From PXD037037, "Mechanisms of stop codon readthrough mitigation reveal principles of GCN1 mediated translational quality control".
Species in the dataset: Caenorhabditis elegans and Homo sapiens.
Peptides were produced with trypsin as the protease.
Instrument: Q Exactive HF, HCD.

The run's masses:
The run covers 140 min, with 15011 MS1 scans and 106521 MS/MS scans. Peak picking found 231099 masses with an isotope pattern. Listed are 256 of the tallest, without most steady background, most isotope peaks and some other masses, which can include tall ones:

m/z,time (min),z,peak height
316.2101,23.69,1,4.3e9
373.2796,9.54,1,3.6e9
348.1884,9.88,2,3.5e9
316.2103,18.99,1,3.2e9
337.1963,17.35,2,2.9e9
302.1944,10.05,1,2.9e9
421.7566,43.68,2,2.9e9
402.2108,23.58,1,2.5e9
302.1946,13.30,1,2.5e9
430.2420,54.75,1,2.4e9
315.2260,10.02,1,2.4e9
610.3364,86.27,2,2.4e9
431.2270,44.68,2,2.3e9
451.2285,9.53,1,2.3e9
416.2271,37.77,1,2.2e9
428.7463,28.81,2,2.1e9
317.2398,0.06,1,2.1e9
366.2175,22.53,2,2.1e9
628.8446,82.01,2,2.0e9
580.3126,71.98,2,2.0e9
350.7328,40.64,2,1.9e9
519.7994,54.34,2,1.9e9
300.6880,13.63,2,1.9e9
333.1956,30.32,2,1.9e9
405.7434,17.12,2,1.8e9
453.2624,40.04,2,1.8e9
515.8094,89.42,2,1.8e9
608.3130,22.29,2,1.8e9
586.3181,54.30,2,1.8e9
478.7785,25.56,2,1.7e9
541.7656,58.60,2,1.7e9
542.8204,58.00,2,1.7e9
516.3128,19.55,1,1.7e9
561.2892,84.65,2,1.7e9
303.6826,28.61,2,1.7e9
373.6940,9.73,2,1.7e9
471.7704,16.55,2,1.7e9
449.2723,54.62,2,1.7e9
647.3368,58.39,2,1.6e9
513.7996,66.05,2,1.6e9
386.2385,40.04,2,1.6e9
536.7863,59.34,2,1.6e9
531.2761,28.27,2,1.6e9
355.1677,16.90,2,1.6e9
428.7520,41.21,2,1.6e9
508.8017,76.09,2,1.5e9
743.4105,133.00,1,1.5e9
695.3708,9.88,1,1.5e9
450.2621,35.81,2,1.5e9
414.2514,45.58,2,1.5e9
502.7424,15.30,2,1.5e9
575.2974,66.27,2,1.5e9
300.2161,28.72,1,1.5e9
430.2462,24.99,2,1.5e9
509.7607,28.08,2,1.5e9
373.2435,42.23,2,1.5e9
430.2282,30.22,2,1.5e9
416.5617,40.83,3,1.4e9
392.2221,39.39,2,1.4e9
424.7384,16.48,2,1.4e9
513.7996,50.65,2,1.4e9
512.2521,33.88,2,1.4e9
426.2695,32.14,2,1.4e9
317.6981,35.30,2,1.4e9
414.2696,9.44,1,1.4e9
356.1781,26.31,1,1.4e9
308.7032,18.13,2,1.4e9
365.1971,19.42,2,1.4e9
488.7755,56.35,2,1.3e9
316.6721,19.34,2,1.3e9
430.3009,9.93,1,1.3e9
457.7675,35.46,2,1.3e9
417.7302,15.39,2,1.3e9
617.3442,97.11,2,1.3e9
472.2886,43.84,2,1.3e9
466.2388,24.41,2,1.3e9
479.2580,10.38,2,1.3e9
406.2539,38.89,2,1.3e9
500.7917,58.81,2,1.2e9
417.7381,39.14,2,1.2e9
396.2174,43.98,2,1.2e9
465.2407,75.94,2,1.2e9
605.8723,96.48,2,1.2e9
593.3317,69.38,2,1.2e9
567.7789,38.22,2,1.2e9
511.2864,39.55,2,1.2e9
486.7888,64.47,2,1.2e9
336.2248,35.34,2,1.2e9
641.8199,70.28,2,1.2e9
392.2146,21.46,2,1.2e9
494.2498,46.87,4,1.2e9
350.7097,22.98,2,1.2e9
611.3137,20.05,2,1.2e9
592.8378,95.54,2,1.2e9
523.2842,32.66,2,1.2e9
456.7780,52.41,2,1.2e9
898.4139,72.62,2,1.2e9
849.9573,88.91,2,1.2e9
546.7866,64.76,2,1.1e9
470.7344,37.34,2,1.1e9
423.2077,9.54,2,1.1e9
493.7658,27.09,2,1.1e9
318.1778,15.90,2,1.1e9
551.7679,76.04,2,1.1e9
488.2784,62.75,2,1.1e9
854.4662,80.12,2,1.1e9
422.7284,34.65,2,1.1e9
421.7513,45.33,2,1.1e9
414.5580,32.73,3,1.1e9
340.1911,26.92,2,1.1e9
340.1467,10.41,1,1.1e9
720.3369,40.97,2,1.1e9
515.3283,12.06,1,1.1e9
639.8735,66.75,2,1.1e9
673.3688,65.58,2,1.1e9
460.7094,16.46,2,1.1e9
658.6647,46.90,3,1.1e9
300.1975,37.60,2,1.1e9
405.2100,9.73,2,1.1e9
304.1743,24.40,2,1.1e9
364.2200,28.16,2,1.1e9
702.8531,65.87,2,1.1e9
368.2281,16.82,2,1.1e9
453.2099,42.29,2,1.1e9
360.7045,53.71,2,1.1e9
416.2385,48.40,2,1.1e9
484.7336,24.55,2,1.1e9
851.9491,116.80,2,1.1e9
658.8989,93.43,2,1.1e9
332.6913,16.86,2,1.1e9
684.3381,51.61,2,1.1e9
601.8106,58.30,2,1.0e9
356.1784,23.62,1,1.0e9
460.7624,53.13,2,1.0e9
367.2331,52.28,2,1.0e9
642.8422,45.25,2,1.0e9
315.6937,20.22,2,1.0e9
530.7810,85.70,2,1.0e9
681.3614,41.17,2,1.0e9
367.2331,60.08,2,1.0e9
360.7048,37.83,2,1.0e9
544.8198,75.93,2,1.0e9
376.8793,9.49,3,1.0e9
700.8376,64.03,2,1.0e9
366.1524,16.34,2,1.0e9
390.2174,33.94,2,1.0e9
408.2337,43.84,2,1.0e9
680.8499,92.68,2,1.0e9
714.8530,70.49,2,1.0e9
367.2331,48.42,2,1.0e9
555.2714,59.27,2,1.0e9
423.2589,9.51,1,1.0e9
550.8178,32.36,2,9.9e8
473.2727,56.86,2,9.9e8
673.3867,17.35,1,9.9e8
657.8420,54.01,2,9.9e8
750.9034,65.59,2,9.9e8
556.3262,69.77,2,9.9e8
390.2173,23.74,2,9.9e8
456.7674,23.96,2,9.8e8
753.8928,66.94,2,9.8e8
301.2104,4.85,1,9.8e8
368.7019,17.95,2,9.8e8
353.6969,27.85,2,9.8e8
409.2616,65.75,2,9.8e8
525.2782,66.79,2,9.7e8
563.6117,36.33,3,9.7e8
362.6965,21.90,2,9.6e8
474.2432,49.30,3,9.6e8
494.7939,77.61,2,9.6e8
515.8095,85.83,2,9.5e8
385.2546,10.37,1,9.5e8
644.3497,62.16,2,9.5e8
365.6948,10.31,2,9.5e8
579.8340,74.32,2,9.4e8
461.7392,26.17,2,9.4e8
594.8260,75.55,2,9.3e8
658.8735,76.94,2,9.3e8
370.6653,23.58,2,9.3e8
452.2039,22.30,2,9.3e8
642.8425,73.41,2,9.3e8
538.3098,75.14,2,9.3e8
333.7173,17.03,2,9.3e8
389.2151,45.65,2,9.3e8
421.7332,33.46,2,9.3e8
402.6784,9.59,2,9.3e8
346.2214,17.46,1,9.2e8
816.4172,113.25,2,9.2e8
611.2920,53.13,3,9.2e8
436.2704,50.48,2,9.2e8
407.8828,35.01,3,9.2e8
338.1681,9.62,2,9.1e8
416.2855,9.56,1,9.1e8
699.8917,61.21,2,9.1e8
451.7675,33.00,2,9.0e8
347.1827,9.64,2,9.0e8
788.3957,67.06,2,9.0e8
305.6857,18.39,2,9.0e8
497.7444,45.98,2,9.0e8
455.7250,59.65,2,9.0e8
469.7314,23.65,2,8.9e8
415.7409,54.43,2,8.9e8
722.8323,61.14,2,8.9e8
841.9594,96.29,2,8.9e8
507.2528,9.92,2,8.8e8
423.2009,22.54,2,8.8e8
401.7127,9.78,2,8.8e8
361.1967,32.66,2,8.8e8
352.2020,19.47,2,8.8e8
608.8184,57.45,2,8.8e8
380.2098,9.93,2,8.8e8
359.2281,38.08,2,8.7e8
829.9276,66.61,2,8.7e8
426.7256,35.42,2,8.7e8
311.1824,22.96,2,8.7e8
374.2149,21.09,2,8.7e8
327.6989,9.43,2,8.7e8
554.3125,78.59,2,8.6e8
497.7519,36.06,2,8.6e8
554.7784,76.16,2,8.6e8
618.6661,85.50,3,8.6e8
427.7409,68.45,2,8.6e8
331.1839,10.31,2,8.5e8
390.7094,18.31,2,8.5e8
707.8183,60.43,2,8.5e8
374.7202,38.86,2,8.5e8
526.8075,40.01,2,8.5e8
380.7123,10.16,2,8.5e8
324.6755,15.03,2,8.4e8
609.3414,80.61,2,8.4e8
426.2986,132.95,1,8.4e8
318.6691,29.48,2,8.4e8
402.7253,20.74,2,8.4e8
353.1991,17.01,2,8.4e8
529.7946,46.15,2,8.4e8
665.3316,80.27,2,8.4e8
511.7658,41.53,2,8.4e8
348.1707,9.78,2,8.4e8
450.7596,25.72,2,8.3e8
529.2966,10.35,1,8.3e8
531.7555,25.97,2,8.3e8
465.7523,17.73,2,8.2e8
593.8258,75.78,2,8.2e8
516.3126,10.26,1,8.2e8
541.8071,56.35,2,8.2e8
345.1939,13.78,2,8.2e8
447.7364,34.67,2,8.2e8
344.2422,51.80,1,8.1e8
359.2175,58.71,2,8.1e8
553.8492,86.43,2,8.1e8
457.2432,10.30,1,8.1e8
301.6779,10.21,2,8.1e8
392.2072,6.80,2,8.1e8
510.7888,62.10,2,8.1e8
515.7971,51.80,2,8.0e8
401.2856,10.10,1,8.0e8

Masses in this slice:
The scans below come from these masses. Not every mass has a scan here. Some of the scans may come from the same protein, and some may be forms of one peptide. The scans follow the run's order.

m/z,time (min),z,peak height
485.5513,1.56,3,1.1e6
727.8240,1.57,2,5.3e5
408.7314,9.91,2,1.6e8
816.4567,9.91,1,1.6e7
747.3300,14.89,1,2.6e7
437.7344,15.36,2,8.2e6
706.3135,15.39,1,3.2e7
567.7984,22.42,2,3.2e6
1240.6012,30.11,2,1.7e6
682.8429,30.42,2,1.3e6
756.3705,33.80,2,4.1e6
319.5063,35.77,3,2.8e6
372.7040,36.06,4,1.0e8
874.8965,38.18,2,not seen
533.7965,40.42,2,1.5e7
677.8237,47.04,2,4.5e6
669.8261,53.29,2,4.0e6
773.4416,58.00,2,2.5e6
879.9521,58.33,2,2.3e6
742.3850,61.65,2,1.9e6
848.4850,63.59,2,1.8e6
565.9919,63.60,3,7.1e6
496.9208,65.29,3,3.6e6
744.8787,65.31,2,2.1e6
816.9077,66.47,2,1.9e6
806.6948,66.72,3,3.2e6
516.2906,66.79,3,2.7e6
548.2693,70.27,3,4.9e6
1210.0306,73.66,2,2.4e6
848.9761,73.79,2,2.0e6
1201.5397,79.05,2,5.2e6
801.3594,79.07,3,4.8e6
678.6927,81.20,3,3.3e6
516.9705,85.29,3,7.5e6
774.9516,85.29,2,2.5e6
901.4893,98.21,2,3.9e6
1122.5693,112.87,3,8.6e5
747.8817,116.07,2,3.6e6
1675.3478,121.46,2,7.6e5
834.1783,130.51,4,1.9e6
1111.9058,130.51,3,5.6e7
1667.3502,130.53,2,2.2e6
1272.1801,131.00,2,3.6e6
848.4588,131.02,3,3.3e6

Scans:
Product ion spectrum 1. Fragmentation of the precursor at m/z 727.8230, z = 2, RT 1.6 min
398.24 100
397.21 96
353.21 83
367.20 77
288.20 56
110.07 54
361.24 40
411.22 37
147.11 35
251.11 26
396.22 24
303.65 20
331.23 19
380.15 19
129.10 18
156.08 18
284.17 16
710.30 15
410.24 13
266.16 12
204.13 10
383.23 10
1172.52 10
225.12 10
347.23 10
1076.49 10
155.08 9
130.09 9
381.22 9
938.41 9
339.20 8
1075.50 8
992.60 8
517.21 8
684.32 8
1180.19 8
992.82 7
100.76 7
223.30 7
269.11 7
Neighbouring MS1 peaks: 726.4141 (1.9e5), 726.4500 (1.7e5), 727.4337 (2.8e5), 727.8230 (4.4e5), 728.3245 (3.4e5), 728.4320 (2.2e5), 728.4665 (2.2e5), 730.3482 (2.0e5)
Peak labels: 147.11: y1 | 284.17: y2 | 1075.50: y9 | 251.11: b2 | 380.15: b3 | 517.21: b4 | 129.10: y1-H2O | 130.09: y1-NH3 | 266.16: y2-H2O | 110.07: imm H | 1076.49: y9 isotope
Shortlist:
- (ac)-AHEHGHEHGHHK (fairly high)
Protein: NADH dehydrogenase [ubiquinone] 1 beta subcomplex subunit 3 (NDUFB3, O43676, Homo sapiens)

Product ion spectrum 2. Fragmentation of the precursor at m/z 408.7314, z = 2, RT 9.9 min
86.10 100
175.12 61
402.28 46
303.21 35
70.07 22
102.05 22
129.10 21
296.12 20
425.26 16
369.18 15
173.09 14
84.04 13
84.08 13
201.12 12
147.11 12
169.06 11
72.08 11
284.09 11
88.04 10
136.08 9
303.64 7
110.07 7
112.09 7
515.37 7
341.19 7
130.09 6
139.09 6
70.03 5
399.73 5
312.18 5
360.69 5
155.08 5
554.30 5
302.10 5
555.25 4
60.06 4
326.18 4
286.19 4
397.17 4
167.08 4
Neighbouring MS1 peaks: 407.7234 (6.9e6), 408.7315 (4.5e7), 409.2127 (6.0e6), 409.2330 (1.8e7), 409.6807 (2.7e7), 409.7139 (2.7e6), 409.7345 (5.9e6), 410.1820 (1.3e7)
Peak labels: 175.12: y1 | 303.21: y2 | 402.28: y3 | 515.37: y4 | 302.10: b3 | 286.19: y2-NH3 | 169.06: b2-H2O | 284.09: b3-H2O | 397.17: b4-H2O | 102.05: a1 | 399.73: prec-H2O 2+ | 72.08: imm V | 84.04: imm E-H2O | 84.08: imm K-NH3 | 86.10: imm L/I | 88.04: imm D | 112.09: imm R-NH3
Shortlist:
- EGDIVKR (fairly high)
Protein: ATP synthase F(1) complex subunit alpha, mitochondrial (ATP5F1A, P25705, Homo sapiens) (or a close relative)

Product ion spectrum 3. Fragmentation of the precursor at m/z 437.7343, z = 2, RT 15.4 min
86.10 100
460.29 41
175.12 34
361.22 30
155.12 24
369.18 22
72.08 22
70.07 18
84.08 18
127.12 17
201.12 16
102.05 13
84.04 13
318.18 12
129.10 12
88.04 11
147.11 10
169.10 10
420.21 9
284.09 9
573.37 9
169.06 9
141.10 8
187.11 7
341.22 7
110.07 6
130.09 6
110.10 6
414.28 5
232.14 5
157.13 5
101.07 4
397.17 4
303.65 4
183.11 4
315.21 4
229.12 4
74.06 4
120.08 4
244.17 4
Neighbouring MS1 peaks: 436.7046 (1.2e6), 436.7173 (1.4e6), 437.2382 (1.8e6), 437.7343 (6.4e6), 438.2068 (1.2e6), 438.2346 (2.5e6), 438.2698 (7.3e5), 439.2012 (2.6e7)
Relative to scan 2, the neutral mass is about 58.01 Da heavier. Recurring here: scan 2's y1. Shifted by that mass: that scan's y2 to 361.22, y3 to 460.29, y4 to 573.37.
Peak labels: 175.12: y1 | 361.22: y2 | 460.29: y3 | 573.37: y4 | 169.06: b2-H2O | 284.09: b3-H2O | 397.17: b4-H2O | 102.05: a1 | 201.12: internal DI-CO | 229.12: internal DI | 72.08: imm V | 84.04: imm E-H2O | 86.10: imm L/I | 88.04: imm D
Shortlist:
- EGDIVK(cm)R (medium)
Protein: ATP synthase F(1) complex subunit alpha, mitochondrial (ATP5F1A, P25705, Homo sapiens) (or a close relative), if the peptide is right

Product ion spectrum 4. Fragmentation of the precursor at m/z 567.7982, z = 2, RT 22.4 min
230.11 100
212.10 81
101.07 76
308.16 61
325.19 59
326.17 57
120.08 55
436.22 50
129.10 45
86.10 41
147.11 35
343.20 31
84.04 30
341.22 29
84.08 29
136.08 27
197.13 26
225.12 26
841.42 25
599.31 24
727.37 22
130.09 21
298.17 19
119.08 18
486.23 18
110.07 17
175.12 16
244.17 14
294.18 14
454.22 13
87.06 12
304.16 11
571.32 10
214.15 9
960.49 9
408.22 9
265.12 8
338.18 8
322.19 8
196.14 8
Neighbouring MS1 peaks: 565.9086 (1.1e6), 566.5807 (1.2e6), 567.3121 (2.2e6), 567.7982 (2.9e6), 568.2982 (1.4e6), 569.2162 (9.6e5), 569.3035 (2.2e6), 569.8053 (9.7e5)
Peak labels: 147.11: y1 | 294.18: y2 | 408.22: y3 | 325.19: y5 2+ | 486.23: b4 | 599.31: b5 | 727.37: b6 | 841.42: b7 | 129.10: y1-H2O | 130.09: y1-NH3 | 960.49: y8-H2O | 571.32: a5 | 84.04: imm E-H2O | 84.08: imm K-NH3 | 86.10: imm L/I | 87.06: imm N | 101.07: imm Q | 120.08: imm F
Shortlist:
- REEAIQNFK (high)
Protein: Transcription elongation regulator 1 (TCERG1, O14776, Homo sapiens)

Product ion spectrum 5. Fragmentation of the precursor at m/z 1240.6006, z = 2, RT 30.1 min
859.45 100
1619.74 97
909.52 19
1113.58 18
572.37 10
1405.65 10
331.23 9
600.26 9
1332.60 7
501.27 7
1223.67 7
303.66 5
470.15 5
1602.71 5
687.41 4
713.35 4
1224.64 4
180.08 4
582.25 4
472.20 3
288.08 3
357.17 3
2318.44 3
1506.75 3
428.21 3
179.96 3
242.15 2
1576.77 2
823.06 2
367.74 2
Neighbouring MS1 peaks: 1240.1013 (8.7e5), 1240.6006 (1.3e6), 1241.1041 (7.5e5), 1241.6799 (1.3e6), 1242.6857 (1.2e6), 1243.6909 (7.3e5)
Peak labels: no assignments
Shortlist: unidentified

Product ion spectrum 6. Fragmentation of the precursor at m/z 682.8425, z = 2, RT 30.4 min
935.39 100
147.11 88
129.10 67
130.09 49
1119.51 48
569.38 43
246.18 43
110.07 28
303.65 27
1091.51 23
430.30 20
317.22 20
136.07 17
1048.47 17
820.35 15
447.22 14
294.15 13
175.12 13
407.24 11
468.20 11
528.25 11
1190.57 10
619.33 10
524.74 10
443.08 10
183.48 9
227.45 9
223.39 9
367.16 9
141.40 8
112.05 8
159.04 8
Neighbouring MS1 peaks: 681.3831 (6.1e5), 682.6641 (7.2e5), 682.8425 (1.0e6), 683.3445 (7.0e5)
Peak labels: 147.11: y1 | 246.18: y2 | 317.22: y3 | 430.30: y4 | 528.25: b4 | 820.35: b6 | 935.39: b7 | 468.20: b7 2+ | 1048.47: b8 | 524.74: b8 2+ | 1119.51: b9 | 129.10: y1-H2O | 130.09: y1-NH3 | 1091.51: a9 | 136.07: imm Y
Shortlist:
- NRQEYEDIAVK (fairly high)
Protein: UDP-N-acetylglucosamine--peptide N-acetylglucosaminyltransferase 110 kDa subunit (OGT, O15294, Homo sapiens)

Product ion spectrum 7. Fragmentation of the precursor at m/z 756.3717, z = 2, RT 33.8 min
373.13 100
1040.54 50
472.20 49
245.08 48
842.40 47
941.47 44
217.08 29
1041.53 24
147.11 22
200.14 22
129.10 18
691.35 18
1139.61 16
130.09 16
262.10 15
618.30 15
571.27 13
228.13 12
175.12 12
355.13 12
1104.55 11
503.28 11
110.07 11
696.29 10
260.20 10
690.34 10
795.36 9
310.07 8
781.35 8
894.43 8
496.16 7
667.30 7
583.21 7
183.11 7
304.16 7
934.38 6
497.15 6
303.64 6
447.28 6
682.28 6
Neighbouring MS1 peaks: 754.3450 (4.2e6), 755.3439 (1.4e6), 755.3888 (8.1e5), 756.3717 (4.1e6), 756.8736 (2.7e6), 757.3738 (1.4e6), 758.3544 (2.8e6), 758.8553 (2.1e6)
Peak labels: 147.11: y1 | 260.20: y2 | 503.28: y4 | 618.30: y5 | 842.40: y7 | 941.47: y8 | 1040.54: y9 | 1139.61: y10 | 245.08: b2 | 373.13: b3 | 472.20: b4 | 571.27: b5 | 894.43: b8 | 129.10: y1-H2O | 130.09: y1-NH3 | 690.34: y12-NH3 2+ | 355.13: b3-H2O | 217.08: a2 | 200.14: internal QV-CO | 228.13: internal QV | 110.07: imm H
Shortlist:
- DEQVVVSHDENLK (high)
Protein: Lysophospholipase D GDPD1 (GDPD1, Q8N9F7, Homo sapiens)

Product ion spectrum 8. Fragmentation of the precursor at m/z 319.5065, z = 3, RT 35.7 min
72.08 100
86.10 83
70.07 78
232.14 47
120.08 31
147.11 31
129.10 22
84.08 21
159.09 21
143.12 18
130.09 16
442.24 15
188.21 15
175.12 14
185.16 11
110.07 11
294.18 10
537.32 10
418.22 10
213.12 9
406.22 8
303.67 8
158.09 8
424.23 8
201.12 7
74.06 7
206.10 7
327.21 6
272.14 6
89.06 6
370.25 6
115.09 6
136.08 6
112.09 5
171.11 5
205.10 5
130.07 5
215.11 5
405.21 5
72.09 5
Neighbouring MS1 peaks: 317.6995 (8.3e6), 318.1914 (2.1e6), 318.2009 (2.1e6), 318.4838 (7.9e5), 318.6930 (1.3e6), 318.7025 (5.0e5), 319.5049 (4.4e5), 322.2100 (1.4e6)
Peak labels: 175.12: y1 | 232.14: y2 | 418.22: y3 | 171.11: b2 | 327.21: b3 | 442.24: b4 | 158.09: y1-NH3 | 215.11: y2-NH3 | 424.23: b4-H2O | 143.12: a2 | 272.14: internal RD | 70.07: imm P | 86.10: imm L/I | 112.09: imm R-NH3 | 159.09: imm W
Shortlist:
- GLRDPWGR (high)
Protein: NADH dehydrogenase [ubiquinone] 1 beta subcomplex subunit 3 (NDUFB3, O43676, Homo sapiens)

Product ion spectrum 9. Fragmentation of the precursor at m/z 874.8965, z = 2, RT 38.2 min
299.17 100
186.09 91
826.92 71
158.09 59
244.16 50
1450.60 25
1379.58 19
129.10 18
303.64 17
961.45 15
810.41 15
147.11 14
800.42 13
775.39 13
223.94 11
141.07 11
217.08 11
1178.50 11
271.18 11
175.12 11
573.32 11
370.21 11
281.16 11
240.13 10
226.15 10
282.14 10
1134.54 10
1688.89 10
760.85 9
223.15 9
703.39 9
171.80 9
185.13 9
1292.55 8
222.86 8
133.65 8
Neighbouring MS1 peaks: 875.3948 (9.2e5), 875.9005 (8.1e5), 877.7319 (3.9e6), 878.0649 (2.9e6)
Peak labels: 147.11: y1 | 244.16: y2 | 573.32: y5 | 775.39: y7 | 961.45: y9 | 1292.55: y12 | 1379.58: y13 | 1450.60: y14 | 186.09: b2 | 299.17: b3 | 370.21: b4 | 129.10: y1-H2O | 226.15: y2-H2O | 281.16: b3-H2O | 282.14: b3-NH3 | 158.09: a2 | 271.18: a3 | 185.13: internal AI | 217.08: internal SE
Shortlist:
- NAIASDSEADSDTEVPK (high)
Protein: RNA polymerase-associated protein LEO1 (LEO1, Q8WVC0, Homo sapiens)

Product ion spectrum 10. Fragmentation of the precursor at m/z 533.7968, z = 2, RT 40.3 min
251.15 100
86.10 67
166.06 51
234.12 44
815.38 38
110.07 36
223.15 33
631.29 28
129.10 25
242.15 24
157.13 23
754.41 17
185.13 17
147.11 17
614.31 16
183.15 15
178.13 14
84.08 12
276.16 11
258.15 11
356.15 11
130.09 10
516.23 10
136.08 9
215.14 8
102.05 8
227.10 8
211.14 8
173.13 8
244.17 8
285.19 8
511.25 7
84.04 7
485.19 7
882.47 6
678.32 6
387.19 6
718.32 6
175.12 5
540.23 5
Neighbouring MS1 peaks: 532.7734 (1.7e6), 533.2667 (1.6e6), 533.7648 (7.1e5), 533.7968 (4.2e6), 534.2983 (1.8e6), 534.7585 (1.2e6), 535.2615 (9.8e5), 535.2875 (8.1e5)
Peak labels: 147.11: y1 | 244.17: y2 | 754.41: y7 | 882.47: y9 | 185.13: b2 | 242.15: b3 | 129.10: y1-H2O | 130.09: y1-NH3 | 157.13: a2 | 511.25: internal PLDNA | 84.08: imm K-NH3 | 86.10: imm L/I
Shortlist:
- LAGAPLDNAPK (high)
Protein: Large ribosomal subunit protein bL12m (MRPL12, P52815, Homo sapiens)

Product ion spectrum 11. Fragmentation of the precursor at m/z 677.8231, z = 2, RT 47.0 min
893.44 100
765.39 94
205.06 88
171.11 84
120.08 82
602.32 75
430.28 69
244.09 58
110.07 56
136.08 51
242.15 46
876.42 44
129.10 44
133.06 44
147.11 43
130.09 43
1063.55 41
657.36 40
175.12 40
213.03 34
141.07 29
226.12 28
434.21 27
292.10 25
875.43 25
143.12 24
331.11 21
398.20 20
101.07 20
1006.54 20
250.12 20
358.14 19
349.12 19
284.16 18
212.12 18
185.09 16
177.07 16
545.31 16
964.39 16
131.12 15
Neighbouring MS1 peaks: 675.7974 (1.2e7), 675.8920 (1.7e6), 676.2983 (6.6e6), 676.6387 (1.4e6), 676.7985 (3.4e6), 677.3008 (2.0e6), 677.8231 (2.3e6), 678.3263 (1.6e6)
Peak labels: 175.12: y1 | 430.28: y4 | 545.31: y5 | 602.32: y6 | 765.39: y7 | 893.44: y8 | 1006.54: y9 | 1063.55: y10 | 205.06: b2 | 292.10: b3 | 349.12: b4 | 875.43: y8-H2O | 876.42: y8-NH3 | 141.07: b2-CH4SO | 331.11: b4-H2O | 398.20: b5-CH4SO | 177.07: a2 | 143.12: internal GI-CO | 171.11: internal GI | 242.15: internal IQ | 244.09: internal GDA | 101.07: imm Q | 136.08: imm Y
Shortlist:
- M(ox)GSGIQYGDAALR (high)
Protein: Ras-related protein Rab-4A (RAB4A, P20338, Homo sapiens)

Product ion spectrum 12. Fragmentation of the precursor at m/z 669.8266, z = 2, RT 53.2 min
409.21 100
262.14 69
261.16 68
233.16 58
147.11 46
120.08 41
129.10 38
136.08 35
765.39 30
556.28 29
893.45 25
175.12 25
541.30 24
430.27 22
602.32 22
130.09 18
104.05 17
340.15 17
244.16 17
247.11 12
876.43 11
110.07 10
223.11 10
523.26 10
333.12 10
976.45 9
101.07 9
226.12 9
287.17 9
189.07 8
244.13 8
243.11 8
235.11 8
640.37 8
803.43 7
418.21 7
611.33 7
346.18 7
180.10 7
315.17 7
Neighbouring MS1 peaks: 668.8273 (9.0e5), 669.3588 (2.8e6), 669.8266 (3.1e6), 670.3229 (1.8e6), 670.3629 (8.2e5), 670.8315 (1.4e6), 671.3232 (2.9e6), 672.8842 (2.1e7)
Compared with scan 11, the neutral mass is about 15.99 Da lighter. The peaks in common include scan 11's y1, y4, y6, y7 and y8. Shifted by that mass: that scan's b2 to 189.07, b4 to 333.12.
Peak labels: 175.12: y1 | 430.27: y4 | 602.32: y6 | 765.39: y7 | 893.45: y8 | 189.07: b2 | 333.12: b4 | 876.43: y8-NH3 | 315.17: internal GSGI | 101.07: imm Q | 104.05: imm M | 136.08: imm Y
Shortlist:
- MGSGIQYGDAALR (high)
Protein: Ras-related protein Rab-4A (RAB4A, P20338, Homo sapiens)

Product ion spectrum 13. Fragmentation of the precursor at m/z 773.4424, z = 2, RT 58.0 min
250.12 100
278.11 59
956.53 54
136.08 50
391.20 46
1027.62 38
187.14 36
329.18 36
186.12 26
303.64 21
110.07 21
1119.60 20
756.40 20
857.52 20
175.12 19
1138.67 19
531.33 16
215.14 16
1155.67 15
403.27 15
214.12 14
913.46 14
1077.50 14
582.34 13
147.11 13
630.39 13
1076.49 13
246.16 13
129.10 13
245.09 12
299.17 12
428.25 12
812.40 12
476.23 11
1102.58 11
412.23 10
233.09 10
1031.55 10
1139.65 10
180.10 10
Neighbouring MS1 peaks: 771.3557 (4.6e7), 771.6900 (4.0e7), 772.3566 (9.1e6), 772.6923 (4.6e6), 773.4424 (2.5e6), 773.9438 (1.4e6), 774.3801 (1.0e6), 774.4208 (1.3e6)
Peak labels: 147.11: y1 | 403.27: y3 | 531.33: y4 | 630.39: y5 | 857.52: y7 | 1027.62: y9 | 1155.67: y10 | 278.11: b2 | 391.20: b3 | 129.10: y1-H2O | 1138.67: y10-NH3 | 250.12: a2 | 299.17: internal IQG | 136.08: imm Y
Shortlist:
- NYIQGINLVQAK(cam)K (medium)
Protein: Large ribosomal subunit protein bL12m (MRPL12, P52815, Homo sapiens), if the peptide is right

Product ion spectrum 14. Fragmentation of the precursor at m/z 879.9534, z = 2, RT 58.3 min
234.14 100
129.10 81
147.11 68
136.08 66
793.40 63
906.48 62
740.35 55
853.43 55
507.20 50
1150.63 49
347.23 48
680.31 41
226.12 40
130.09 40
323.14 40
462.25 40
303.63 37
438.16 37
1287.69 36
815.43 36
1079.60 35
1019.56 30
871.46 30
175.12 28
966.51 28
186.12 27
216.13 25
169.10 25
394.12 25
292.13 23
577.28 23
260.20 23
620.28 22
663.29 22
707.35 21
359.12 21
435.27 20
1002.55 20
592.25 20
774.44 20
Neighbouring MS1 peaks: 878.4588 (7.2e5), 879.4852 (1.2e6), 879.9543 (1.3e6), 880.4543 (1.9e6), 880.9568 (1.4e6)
Peak labels: 147.11: y1 | 234.14: y2 | 347.23: y3 | 462.25: y4 | 577.28: y5 | 740.35: y6 | 853.43: y7 | 966.51: y8 | 1079.60: y9 | 1150.63: y10 | 1287.69: y11 | 680.31: b6 | 793.40: b7 | 906.48: b8 | 1019.56: b9 | 129.10: y1-H2O | 130.09: y1-NH3 | 216.13: y2-H2O | 592.25: b5-NH3 | 663.29: b6-NH3 | 1002.55: b9-NH3 | 394.12: internal YDD | 435.27: internal HALI | 136.08: imm Y
Shortlist:
- DNGK(cam)HALIIYDDLSK (low)
- (cam)-DNGKHALIIYDDLSK (very low)
These differ only in where the modification sits.
Protein: ATP synthase F(1) complex subunit alpha, mitochondrial (ATP5F1A, P25705, Homo sapiens), if the peptide is right

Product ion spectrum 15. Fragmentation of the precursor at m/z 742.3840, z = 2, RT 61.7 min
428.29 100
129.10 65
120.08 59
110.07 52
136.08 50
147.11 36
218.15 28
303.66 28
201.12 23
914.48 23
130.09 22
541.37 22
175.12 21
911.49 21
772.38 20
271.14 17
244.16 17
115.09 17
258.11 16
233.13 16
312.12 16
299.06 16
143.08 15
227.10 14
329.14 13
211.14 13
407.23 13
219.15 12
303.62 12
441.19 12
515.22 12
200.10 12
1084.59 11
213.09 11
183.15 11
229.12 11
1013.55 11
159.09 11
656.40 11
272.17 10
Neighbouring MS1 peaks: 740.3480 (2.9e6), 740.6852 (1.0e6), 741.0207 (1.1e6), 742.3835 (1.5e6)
Peak labels: 147.11: y1 | 218.15: y2 | 428.29: y4 | 541.37: y5 | 656.40: y6 | 914.48: y8 | 1013.55: y9 | 1084.59: y10 | 143.08: b2 | 271.14: b3 | 129.10: y1-H2O | 130.09: y1-NH3 | 201.12: y2-NH3 | 115.09: a2 | 329.14: internal AQE
Shortlist:
- AAQEAVEEDIPIAK (high)
Protein: Large ribosomal subunit protein bL12m (MRPL12, P52815, Homo sapiens)

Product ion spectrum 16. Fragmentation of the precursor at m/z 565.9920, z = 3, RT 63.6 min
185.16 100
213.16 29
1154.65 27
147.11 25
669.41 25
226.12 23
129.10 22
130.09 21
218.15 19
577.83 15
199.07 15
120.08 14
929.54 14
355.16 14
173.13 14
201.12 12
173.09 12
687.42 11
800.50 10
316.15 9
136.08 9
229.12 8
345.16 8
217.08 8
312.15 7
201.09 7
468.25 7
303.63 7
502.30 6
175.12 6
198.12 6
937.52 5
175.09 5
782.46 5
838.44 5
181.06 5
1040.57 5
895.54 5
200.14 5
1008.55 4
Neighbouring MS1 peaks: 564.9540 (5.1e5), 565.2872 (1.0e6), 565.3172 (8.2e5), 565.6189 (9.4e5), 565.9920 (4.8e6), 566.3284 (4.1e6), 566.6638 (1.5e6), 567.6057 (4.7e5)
Peak labels: 147.11: y1 | 218.15: y2 | 502.30: y5 | 687.42: y6 | 800.50: y7 | 929.54: y8 | 1154.65: y10 | 577.83: y10 2+ | 213.16: b2 | 129.10: y1-H2O | 130.09: y1-NH3 | 200.14: y2-H2O | 201.12: y2-NH3 | 1040.57: y9-NH3 | 185.16: a2 | 198.12: internal PQ-CO | 199.07: internal ES-H2O | 217.08: internal ES | 226.12: internal PQ | 229.12: internal VE | 316.15: internal VES | 355.16: internal PQE | 468.25: internal LPQE
Shortlist:
- LVESLPQEIK(cam)ANVAK (fairly high)
Protein: Large ribosomal subunit protein bL12m (MRPL12, P52815, Homo sapiens)

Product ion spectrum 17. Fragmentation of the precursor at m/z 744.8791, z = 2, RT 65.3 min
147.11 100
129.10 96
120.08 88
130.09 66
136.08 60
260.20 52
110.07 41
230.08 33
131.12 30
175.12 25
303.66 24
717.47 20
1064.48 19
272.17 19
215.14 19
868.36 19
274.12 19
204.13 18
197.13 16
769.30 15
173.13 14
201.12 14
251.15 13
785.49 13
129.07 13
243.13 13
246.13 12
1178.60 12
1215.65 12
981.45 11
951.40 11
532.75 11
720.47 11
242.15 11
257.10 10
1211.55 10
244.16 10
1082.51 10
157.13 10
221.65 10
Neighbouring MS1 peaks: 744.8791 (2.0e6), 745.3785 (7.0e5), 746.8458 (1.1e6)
Peak labels: 147.11: y1 | 260.20: y2 | 720.47: y6 | 1215.65: y10 | 274.12: b2 | 769.30: b6 | 868.36: b7 | 981.45: b8 | 129.10: y1-H2O | 130.09: y1-NH3 | 1064.48: b9-H2O | 532.75: b9-H2O 2+ | 1211.55: b10-H2O | 246.13: a2 | 197.13: internal LT-H2O | 215.14: internal LT | 110.07: imm H | 120.08: imm F
Shortlist:
- LC(cam)NDHEVLTFIK (high)
Protein: Heterogeneous nuclear ribonucleoprotein L-like (HNRNPLL, Q8WVV9, Homo sapiens)

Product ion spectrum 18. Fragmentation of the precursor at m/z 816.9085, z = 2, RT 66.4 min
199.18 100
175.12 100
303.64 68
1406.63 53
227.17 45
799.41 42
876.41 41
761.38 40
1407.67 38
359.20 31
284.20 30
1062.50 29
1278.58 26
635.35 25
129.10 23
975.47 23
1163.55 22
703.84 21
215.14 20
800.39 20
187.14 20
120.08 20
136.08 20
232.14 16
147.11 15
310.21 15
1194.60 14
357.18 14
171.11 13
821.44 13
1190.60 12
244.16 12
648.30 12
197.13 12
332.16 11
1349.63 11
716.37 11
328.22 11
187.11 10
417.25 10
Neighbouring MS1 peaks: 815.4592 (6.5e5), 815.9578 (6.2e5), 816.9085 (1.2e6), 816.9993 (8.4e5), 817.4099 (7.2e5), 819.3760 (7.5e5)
Peak labels: 175.12: y1 | 232.14: y2 | 648.30: y5 | 761.38: y6 | 876.41: y7 | 975.47: y8 | 1062.50: y9 | 1163.55: y10 | 1278.58: y11 | 1349.63: y12 | 1406.63: y13 | 227.17: b2 | 284.20: b3 | 199.18: a2 | 171.11: internal LG | 187.11: internal SV | 357.18: internal LGAD
Shortlist:
- ILGADTSVDLE(cam)ETGR (low)
- ILGADTSVDLEE(cam)TGR (very low)
These differ only in where the modification sits.
Protein: ATP synthase F(1) complex subunit alpha, mitochondrial (ATP5F1A, P25705, Homo sapiens), if the peptide is right

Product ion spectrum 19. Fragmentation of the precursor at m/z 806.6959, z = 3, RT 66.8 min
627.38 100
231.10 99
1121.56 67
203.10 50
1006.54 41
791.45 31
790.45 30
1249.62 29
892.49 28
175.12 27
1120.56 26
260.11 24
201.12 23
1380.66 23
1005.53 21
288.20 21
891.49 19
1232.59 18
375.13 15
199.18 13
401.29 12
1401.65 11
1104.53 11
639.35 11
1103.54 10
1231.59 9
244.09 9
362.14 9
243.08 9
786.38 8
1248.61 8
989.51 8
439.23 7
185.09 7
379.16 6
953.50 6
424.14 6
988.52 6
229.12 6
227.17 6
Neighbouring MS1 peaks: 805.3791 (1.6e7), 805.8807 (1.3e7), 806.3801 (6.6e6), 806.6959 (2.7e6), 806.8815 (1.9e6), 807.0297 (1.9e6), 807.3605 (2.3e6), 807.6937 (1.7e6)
Peak labels: 175.12: y1 | 439.23: y3 | 639.35: y5 | 953.50: y8 | 227.17: b2 | 199.18: a2
Shortlist:
- LIEAEDNMNC(cam)QM(ox)SNITVTYR (medium)
- LIEAEDNM(ox)NC(cam)QMSNITVTYR (very low)
These differ only in where the modification sits.
Protein: Small nuclear ribonucleoprotein Sm D3 (SNRPD3, P62318, Homo sapiens)
Probable co-eluting peptide: TEMQDNTYPEILR [z=2] - 231.10: b2 | 288.20: y2 | 362.14: b3 | 401.29: y3 | 627.38: y5 | 790.45: y6 | 891.49: y7 | 1005.53: y8 | 1120.56: y9 | 1248.61: y10

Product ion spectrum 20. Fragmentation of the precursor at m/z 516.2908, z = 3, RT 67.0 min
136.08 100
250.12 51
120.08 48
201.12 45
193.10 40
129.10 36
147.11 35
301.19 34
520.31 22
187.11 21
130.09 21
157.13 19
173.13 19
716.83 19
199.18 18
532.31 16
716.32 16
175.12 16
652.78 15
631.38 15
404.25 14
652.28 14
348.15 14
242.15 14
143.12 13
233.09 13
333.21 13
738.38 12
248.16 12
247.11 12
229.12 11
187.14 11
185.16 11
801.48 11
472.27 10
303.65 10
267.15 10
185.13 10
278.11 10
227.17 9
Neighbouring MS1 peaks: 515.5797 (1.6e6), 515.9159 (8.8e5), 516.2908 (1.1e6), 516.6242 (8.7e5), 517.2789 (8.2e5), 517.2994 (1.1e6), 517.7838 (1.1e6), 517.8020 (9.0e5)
Peak labels: 147.11: y1 | 333.21: y2 | 404.25: y3 | 532.31: y4 | 631.38: y5 | 278.11: b2 | 129.10: y1-H2O | 130.09: y1-NH3 | 250.12: a2 | 136.08: imm Y
Shortlist:
- NYIQGINLVQAK(cm)K (medium)
Protein: Large ribosomal subunit protein bL12m (MRPL12, P52815, Homo sapiens), if the peptide is right

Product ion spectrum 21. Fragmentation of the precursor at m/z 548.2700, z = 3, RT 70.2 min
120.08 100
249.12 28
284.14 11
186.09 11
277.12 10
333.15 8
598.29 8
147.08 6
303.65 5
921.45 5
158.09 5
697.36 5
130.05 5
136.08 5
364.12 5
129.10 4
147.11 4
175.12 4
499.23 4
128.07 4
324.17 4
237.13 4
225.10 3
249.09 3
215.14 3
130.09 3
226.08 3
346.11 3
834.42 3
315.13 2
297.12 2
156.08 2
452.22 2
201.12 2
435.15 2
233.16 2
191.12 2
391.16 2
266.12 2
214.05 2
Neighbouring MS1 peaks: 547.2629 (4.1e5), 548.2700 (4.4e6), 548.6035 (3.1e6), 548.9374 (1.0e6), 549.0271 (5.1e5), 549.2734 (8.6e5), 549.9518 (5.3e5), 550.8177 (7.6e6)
Peak labels: 147.08: y1 | 284.14: y2 | 499.23: y4 | 598.29: y5 | 697.36: y6 | 834.42: y7 | 921.45: y8 | 277.12: b2 | 391.16: b3 | 130.05: y1-NH3 | 266.12: y2-H2O | 452.22: y8-H2O 2+ | 249.12: a2 | 201.12: internal LS | 225.10: internal SH | 237.13: internal HV | 297.12: internal ENA-H2O | 315.13: internal ENA | 324.17: internal SHV | 333.15: internal NAF | 120.08: imm F
Shortlist:
- FENAFLSHVVSQHQ (high)
Protein: ATP synthase F(1) complex subunit alpha, mitochondrial (ATP5F1A, P25705, Homo sapiens)

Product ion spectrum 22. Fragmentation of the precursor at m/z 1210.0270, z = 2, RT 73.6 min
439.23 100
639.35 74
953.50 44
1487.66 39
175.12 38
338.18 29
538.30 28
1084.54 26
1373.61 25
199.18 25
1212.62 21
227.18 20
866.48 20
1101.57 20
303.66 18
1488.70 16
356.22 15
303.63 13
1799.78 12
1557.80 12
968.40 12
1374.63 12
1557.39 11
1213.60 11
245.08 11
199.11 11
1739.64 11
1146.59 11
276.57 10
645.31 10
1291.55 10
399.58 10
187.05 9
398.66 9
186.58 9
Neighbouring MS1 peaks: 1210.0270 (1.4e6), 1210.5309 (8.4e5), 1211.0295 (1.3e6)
Peak labels: 175.12: y1 | 338.18: y2 | 439.23: y3 | 538.30: y4 | 639.35: y5 | 866.48: y7 | 953.50: y8 | 1084.54: y9 | 1213.60: y10 | 1373.61: y11 | 1487.66: y12 | 227.18: b2 | 356.22: b3 | 199.18: a2 | 245.08: internal ED
Shortlist:
- LIEAEDNM(ox)NC(cam)Q(deam)MSNITVTYR (fairly high)
- LIEAEDNM(ox)N(deam)C(cam)QMSNITVTYR (very low)
These differ only in where the modification sits.
Protein: Small nuclear ribonucleoprotein Sm D3 (SNRPD3, P62318, Homo sapiens)

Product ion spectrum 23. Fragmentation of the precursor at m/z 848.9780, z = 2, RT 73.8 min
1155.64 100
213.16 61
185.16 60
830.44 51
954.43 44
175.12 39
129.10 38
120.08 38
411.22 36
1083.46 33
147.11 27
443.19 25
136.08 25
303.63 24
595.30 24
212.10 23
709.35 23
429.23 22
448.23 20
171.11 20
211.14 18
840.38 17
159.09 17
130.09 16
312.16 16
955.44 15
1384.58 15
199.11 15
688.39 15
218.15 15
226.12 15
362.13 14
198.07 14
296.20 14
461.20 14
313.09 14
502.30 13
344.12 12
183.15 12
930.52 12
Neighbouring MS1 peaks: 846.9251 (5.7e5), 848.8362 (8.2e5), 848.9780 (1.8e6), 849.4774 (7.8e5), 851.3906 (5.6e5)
Against scan 16, this peptide measures about 0.99 Da heavier. The peaks in common include that scan's b2, y1, y2 and y5. Moved by the same mass: scan 16's y6 to 688.39, y8 to 930.52, y10 to 1155.64.
Peak labels: 147.11: y1 | 218.15: y2 | 502.30: y5 | 688.39: y6 | 930.52: y8 | 1155.64: y10 | 213.16: b2 | 429.23: b4 | 129.10: y1-H2O | 130.09: y1-NH3 | 411.22: b4-H2O | 185.16: a2
Shortlist:
- LVESLPQEIK(cm)ANVAK (medium)
Protein: Large ribosomal subunit protein bL12m (MRPL12, P52815, Homo sapiens), if the peptide is right

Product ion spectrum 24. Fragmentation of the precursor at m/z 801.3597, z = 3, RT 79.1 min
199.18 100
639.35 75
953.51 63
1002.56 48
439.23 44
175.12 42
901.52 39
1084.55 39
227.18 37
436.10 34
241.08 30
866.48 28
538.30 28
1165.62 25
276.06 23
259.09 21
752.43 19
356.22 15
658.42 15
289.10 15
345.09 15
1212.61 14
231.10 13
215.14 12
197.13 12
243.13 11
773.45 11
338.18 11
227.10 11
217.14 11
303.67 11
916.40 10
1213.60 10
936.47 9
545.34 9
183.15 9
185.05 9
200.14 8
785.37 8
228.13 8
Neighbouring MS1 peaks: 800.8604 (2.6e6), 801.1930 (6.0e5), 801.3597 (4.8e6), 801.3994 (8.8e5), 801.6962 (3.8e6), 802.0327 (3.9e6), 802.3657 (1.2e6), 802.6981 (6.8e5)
Relative to scan 22, this peptide measures about 16.98 Da lighter. Shared peaks include that scan's y1, y2, y3, y4, y5, y7, y8 and y9.
Peak labels: 175.12: y1 | 338.18: y2 | 439.23: y3 | 538.30: y4 | 639.35: y5 | 752.43: y6 | 866.48: y7 | 953.51: y8 | 1084.55: y9 | 1212.61: y10 | 227.18: b2 | 356.22: b3 | 785.37: b7 | 936.47: y8-NH3 | 199.18: a2 | 197.13: internal IT-H2O | 200.14: internal NI-CO | 215.14: internal IT | 228.13: internal NI | 243.13: internal IE | 289.10: internal C(cam)Q
Shortlist:
- LIEAEDNMNC(cam)QMSNITVTYR (high)
Protein: Small nuclear ribonucleoprotein Sm D3 (SNRPD3, P62318, Homo sapiens)

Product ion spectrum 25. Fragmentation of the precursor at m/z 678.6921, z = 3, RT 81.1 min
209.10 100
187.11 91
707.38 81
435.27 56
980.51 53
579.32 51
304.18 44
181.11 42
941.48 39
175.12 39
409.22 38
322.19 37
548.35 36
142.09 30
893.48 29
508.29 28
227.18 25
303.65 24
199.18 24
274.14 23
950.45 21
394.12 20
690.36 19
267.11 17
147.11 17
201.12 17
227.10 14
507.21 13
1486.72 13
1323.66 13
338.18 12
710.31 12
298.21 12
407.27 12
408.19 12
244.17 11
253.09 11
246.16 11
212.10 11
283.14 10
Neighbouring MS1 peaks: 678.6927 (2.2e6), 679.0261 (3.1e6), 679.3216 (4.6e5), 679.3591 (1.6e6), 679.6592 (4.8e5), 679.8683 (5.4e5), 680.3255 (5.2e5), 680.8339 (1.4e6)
Peak labels: 175.12: y1 | 338.18: y2 | 409.22: y3 | 508.29: y4 | 579.32: y5 | 707.38: y6 | 893.48: y7 | 980.51: y8 | 1323.66: y11 | 1486.72: y12 | 209.10: b2 | 322.19: b3 | 435.27: b4 | 548.35: b5 | 941.48: b8 | 690.36: y6-NH3 | 304.18: b3-H2O | 181.11: a2 | 407.27: a4 | 199.18: internal LI-CO | 201.12: internal LS | 227.18: internal LI | 274.14: internal SK(cm) | 298.21: internal ALI | 394.12: internal YDD | 507.21: internal IYDD
Shortlist:
- HALIIYDDLSK(cm)QAVAYR (medium)
Protein: ATP synthase F(1) complex subunit alpha, mitochondrial (ATP5F1A, P25705, Homo sapiens), if the peptide is right

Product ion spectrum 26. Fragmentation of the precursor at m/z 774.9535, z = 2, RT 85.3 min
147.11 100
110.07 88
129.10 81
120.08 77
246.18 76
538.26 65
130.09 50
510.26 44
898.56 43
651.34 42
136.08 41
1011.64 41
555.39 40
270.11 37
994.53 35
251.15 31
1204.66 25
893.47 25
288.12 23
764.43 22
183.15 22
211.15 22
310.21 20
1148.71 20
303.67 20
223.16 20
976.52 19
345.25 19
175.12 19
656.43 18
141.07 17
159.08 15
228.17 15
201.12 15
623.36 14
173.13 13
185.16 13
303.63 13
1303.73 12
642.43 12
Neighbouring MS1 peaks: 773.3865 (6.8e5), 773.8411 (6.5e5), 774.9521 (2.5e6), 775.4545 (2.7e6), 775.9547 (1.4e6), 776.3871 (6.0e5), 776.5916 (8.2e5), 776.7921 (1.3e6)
Peak labels: 147.11: y1 | 246.18: y2 | 345.25: y3 | 555.39: y5 | 656.43: y6 | 898.56: y8 | 1011.64: y9 | 1148.71: y10 | 159.08: b2 | 288.12: b3 | 538.26: b5 | 651.34: b6 | 764.43: b7 | 893.47: b8 | 994.53: b9 | 1204.66: b11 | 1303.73: b12 | 129.10: y1-H2O | 130.09: y1-NH3 | 228.17: y2-H2O | 141.07: b2-H2O | 270.11: b3-H2O | 976.52: b9-H2O | 510.26: a5 | 183.15: internal PL-CO | 211.15: internal PL | 223.16: internal LH-CO | 251.15: internal LH | 310.21: internal PLV | 110.07: imm H
Shortlist:
- ASELHLLETPLVVK (high)
Protein: Protein ELYS (AHCTF1, Q8WYP5, Homo sapiens)

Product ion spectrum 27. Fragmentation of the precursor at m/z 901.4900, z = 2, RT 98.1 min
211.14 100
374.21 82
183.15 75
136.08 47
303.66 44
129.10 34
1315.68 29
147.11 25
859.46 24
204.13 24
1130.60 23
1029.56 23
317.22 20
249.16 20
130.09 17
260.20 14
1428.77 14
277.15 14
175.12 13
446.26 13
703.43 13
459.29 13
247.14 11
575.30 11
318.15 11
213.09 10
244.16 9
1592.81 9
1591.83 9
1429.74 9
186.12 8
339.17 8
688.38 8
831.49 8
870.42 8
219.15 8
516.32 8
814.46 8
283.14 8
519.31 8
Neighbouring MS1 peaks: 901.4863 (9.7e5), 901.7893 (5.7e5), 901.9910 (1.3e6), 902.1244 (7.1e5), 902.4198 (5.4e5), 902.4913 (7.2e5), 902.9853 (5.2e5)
Peak labels: 147.11: y1 | 204.13: y2 | 317.22: y3 | 446.26: y4 | 575.30: y5 | 688.38: y6 | 859.46: y8 | 1029.56: y10 | 1130.60: y11 | 1315.68: y13 | 1428.77: y14 | 1591.83: y15 | 211.14: b2 | 374.21: b3 | 129.10: y1-H2O | 130.09: y1-NH3 | 186.12: y2-H2O | 183.15: a2 | 249.16: internal LY-CO | 277.15: internal LY | 136.08: imm Y
Shortlist:
- PLYLGQTGLGNIEELGK (high)
Protein: Chondroitin sulfate synthase 3 (CHSY3, Q70JA7, Homo sapiens)

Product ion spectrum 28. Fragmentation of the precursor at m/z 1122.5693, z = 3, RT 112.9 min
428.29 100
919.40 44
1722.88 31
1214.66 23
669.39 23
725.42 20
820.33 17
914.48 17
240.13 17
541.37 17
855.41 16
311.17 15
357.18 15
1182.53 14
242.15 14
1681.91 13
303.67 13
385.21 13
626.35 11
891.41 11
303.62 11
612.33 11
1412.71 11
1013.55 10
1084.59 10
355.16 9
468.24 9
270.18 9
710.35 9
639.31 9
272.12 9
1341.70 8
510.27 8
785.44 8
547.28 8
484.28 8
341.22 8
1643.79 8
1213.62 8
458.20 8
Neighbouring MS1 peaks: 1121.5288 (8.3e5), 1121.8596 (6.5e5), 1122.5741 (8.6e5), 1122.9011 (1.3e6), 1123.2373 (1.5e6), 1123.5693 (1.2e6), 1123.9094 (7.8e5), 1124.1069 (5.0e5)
Against scan 15, the neutral mass is about 1881.93 Da heavier. The peaks in common include scan 15's y4, y5, y8, y9 and y10.
Peak labels: 428.29: y4 | 541.37: y5 | 785.44: y7 | 914.48: y8 | 1013.55: y9 | 1084.59: y10 | 1213.62: y11 | 1341.70: y12 | 1412.71: y13 | 1722.88: y17 | 242.15: b2 | 357.18: b3 | 626.35: b6 | 725.42: b7 | 1643.79: b17 | 240.13: internal PAA | 270.18: internal VGL | 272.12: internal DVG | 311.17: internal PAAA | 385.21: internal DVGL | 510.27: internal PAAAAQ
Shortlist:
- IQDVGLVPM(ox)GGVM(ox)SGAVPAAAAQEAVEEDIPIAK (fairly high)
Protein: Large ribosomal subunit protein bL12m (MRPL12, P52815, Homo sapiens)

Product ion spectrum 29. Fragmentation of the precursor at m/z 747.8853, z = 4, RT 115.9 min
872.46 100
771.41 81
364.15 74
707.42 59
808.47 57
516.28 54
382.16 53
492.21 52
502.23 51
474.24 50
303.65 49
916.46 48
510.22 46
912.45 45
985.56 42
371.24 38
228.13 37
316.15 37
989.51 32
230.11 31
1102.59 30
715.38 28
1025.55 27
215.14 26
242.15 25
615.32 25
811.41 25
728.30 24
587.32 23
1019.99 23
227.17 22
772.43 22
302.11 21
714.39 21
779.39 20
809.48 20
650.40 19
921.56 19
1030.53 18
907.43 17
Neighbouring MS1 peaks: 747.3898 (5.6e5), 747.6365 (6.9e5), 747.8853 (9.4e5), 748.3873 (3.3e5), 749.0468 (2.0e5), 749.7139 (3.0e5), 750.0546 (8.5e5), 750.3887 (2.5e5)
Peak labels: 989.51: y9 | 1102.59: y10 | 587.32: y11 2+ | 715.38: y13 2+ | 228.13: b3 | 779.39: b16 2+ | 907.43: b18 2+
Shortlist:
- GLGVDSVDKDAMNAAIQQAIKAQPSM(ox)SPK via the M+2 peak (low)
Protein: Cytoplasmic 60S subunit biogenesis factor ZNF622 (ZNF622, Q969S3, Homo sapiens), if the peptide is right

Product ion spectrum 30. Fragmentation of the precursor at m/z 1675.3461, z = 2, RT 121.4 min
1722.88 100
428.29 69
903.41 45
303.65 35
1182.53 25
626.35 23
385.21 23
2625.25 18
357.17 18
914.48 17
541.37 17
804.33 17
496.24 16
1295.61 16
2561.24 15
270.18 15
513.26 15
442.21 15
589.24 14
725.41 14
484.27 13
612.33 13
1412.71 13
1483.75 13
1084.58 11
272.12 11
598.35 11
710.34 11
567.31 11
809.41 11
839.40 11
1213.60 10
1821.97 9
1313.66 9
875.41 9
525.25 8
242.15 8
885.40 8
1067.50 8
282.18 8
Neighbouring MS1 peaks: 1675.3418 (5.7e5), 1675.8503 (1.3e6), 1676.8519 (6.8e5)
Peak labels: 428.29: y4 | 541.37: y5 | 914.48: y8 | 1084.58: y10 | 1213.60: y11 | 1412.71: y13 | 1483.75: y14 | 1722.88: y17 | 1821.97: y18 | 2625.25: y27 | 242.15: b2 | 357.17: b3 | 513.26: b5 | 626.35: b6 | 725.41: b7 | 1313.66: b13 | 496.24: b5-NH3 | 598.35: a6 | 270.18: internal VGL | 272.12: internal DVG | 282.18: internal PIA | 385.21: internal DVGL | 442.21: internal PMGGV | 589.24: internal PMGGVM(ox)
Shortlist:
- IQDVGLVPMGGVM(ox)SGAVPAAAAQEAVEEDIPIAK (low)
- IQDVGLVPM(ox)GGVMSGAVPAAAAQEAVEEDIPIAK (low)
These differ only in where the modification sits.
Protein: Large ribosomal subunit protein bL12m (MRPL12, P52815, Homo sapiens)

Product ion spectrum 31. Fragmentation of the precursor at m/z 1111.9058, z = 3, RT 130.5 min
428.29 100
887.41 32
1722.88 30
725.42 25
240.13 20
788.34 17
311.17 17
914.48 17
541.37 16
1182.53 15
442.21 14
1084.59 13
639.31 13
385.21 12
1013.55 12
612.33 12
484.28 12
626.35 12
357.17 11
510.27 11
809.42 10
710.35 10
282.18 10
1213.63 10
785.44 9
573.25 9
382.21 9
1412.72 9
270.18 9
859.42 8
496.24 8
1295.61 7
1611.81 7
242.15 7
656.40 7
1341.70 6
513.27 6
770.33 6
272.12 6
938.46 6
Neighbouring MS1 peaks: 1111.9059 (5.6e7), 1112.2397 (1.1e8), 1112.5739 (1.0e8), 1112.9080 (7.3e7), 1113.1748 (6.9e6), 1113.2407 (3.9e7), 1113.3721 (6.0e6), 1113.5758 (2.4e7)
Relative to scan 28, the neutral mass is about 31.99 Da lighter. The peaks in common include that scan's y7, y8, y9, y10, y11, y12, y13 and y17. Shifted by that mass: that scan's b17 to 1611.81.
Peak labels: 428.29: y4 | 541.37: y5 | 656.40: y6 | 785.44: y7 | 914.48: y8 | 1013.55: y9 | 1084.59: y10 | 1213.63: y11 | 1341.70: y12 | 1412.72: y13 | 1722.88: y17 | 242.15: b2 | 357.17: b3 | 513.27: b5 | 626.35: b6 | 725.42: b7 | 1611.81: b17 | 496.24: b5-NH3 | 240.13: internal PAA | 270.18: internal VGL | 272.12: internal DVG | 282.18: internal PIA | 311.17: internal PAAA | 382.21: internal PAAAA | 385.21: internal DVGL | 442.21: internal PMGGV | 510.27: internal PAAAAQ | 573.25: internal PMGGVM
Shortlist:
- IQDVGLVPMGGVMSGAVPAAAAQEAVEEDIPIAK (fairly high)
Protein: Large ribosomal subunit protein bL12m (MRPL12, P52815, Homo sapiens)

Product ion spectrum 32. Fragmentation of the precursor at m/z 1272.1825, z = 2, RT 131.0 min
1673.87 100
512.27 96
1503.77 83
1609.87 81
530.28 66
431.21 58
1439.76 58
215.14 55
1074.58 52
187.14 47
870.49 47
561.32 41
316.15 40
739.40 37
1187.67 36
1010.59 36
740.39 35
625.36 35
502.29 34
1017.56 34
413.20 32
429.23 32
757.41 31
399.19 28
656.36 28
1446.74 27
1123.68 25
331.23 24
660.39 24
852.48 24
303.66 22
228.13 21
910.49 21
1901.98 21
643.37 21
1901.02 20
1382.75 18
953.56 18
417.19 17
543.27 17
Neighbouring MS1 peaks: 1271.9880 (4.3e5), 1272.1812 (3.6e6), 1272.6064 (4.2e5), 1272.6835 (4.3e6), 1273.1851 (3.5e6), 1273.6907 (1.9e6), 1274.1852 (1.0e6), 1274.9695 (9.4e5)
Peak labels: 331.23: y3 | 561.32: y5 | 660.39: y6 | 1017.56: y9 | 1074.58: y10 | 1187.67: y11 | 1446.74: y14 | 1503.77: y15 | 1673.87: y17 | 1901.02: y19 | 215.14: b2 | 431.21: b4 | 530.28: b5 | 643.37: b6 | 757.41: b7 | 870.49: b8 | 953.56: y9-CH4SO | 1010.59: y10-CH4SO | 1382.75: y14-CH4SO | 1439.76: y15-CH4SO | 1609.87: y17-CH4SO | 413.20: b4-H2O | 512.27: b5-H2O | 625.36: b6-H2O | 739.40: b7-H2O | 740.39: b7-NH3 | 852.48: b8-H2O | 910.49: b9-NH3 | 187.14: a2 | 502.29: a5 | 228.13: internal IN | 316.15: internal TDV | 429.23: internal ITDV
Shortlist:
- TITDVINIGIGGSDLGPLM(ox)VTEALK (high)
Protein: Glucose-6-phosphate isomerase (GPI, P06744, Homo sapiens)

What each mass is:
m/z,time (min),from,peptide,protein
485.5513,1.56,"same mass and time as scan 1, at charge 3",(ac)-AHEHGHEHGHHK,NDUFB3
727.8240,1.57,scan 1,(ac)-AHEHGHEHGHHK,NDUFB3
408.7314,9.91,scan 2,EGDIVKR,ATP5F1A (or a close relative)
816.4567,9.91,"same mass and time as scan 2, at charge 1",EGDIVKR,ATP5F1A (or a close relative)
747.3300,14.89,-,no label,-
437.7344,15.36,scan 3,EGDIVK(cm)R (uncertain),"ATP5F1A (or a close relative), if the peptide is right"
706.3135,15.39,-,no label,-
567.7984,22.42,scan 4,REEAIQNFK,TCERG1
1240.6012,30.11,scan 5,no label,-
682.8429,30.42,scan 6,NRQEYEDIAVK,OGT
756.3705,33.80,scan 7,DEQVVVSHDENLK,GDPD1
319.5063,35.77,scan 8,GLRDPWGR,NDUFB3
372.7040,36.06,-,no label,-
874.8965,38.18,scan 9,NAIASDSEADSDTEVPK,LEO1
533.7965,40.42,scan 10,LAGAPLDNAPK,MRPL12
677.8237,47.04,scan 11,M(ox)GSGIQYGDAALR,RAB4A
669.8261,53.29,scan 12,MGSGIQYGDAALR,RAB4A
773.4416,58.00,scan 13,NYIQGINLVQAK(cam)K (uncertain),"MRPL12, if the peptide is right"
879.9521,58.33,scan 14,DNGK(cam)HALIIYDDLSK (uncertain),"ATP5F1A, if the peptide is right"
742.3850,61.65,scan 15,AAQEAVEEDIPIAK,MRPL12
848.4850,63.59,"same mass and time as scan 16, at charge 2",LVESLPQEIK(cam)ANVAK,MRPL12
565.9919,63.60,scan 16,LVESLPQEIK(cam)ANVAK,MRPL12
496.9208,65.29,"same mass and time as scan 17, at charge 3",LC(cam)NDHEVLTFIK,HNRNPLL
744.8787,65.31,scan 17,LC(cam)NDHEVLTFIK,HNRNPLL
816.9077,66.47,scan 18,ILGADTSVDLE(cam)ETGR (only a guess),"ATP5F1A, if the peptide is right"
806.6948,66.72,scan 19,LIEAEDNMNC(cam)QM(ox)SNITVTYR (site uncertain),SNRPD3
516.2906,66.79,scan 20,NYIQGINLVQAK(cm)K (uncertain),"MRPL12, if the peptide is right"
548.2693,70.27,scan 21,FENAFLSHVVSQHQ,ATP5F1A
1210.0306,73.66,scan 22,LIEAEDNM(ox)NC(cam)Q(deam)MSNITVTYR (site uncertain),SNRPD3
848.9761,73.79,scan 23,LVESLPQEIK(cm)ANVAK (uncertain),"MRPL12, if the peptide is right"
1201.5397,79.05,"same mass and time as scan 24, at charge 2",LIEAEDNMNC(cam)QMSNITVTYR,SNRPD3
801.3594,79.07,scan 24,LIEAEDNMNC(cam)QMSNITVTYR,SNRPD3
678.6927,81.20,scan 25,HALIIYDDLSK(cm)QAVAYR (uncertain),"ATP5F1A, if the peptide is right"
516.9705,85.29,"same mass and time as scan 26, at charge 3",ASELHLLETPLVVK,AHCTF1
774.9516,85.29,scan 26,ASELHLLETPLVVK,AHCTF1
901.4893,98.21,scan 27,PLYLGQTGLGNIEELGK,CHSY3
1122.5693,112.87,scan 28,IQDVGLVPM(ox)GGVM(ox)SGAVPAAAAQEAVEEDIPIAK,MRPL12
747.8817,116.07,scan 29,GLGVDSVDKDAMNAAIQQAIKAQPSM(ox)SPK via the M+2 peak (uncertain),"ZNF622, if the peptide is right"
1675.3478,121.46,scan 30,IQDVGLVPMGGVM(ox)SGAVPAAAAQEAVEEDIPIAK (site uncertain),MRPL12
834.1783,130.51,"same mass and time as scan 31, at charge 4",IQDVGLVPMGGVMSGAVPAAAAQEAVEEDIPIAK,MRPL12
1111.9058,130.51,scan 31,IQDVGLVPMGGVMSGAVPAAAAQEAVEEDIPIAK,MRPL12
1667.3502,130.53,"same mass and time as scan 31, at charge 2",IQDVGLVPMGGVMSGAVPAAAAQEAVEEDIPIAK,MRPL12
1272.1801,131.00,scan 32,TITDVINIGIGGSDLGPLM(ox)VTEALK,GPI
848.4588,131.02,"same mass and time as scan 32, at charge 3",TITDVINIGIGGSDLGPLM(ox)VTEALK,GPI

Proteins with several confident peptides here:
- Scans 1 and 8: 2 peptides of NADH dehydrogenase [ubiquinone] 1 beta subcomplex subunit 3 (NDUFB3, O43676, Homo sapiens). These scans cover residues 2-13 and 40-47 of its 98 residues.
- Scans 2 and 21: 2 peptides of ATP synthase F(1) complex subunit alpha, mitochondrial (ATP5F1A, P25705, Homo sapiens). These scans cover residues 127-133 and 507-520 of its 553 residues. 1 of the peptides could also come from a close relative. Scans 3, 14, 18 and 25 may belong here too.
- Scans 10, 15, 16, 28, 30 and 31: 4 peptides of Large ribosomal subunit protein bL12m (MRPL12, P52815, Homo sapiens). These scans cover residues 48-58, 92-125 and 164-178 of its 198 residues. Scans 13, 20 and 23 may belong here too.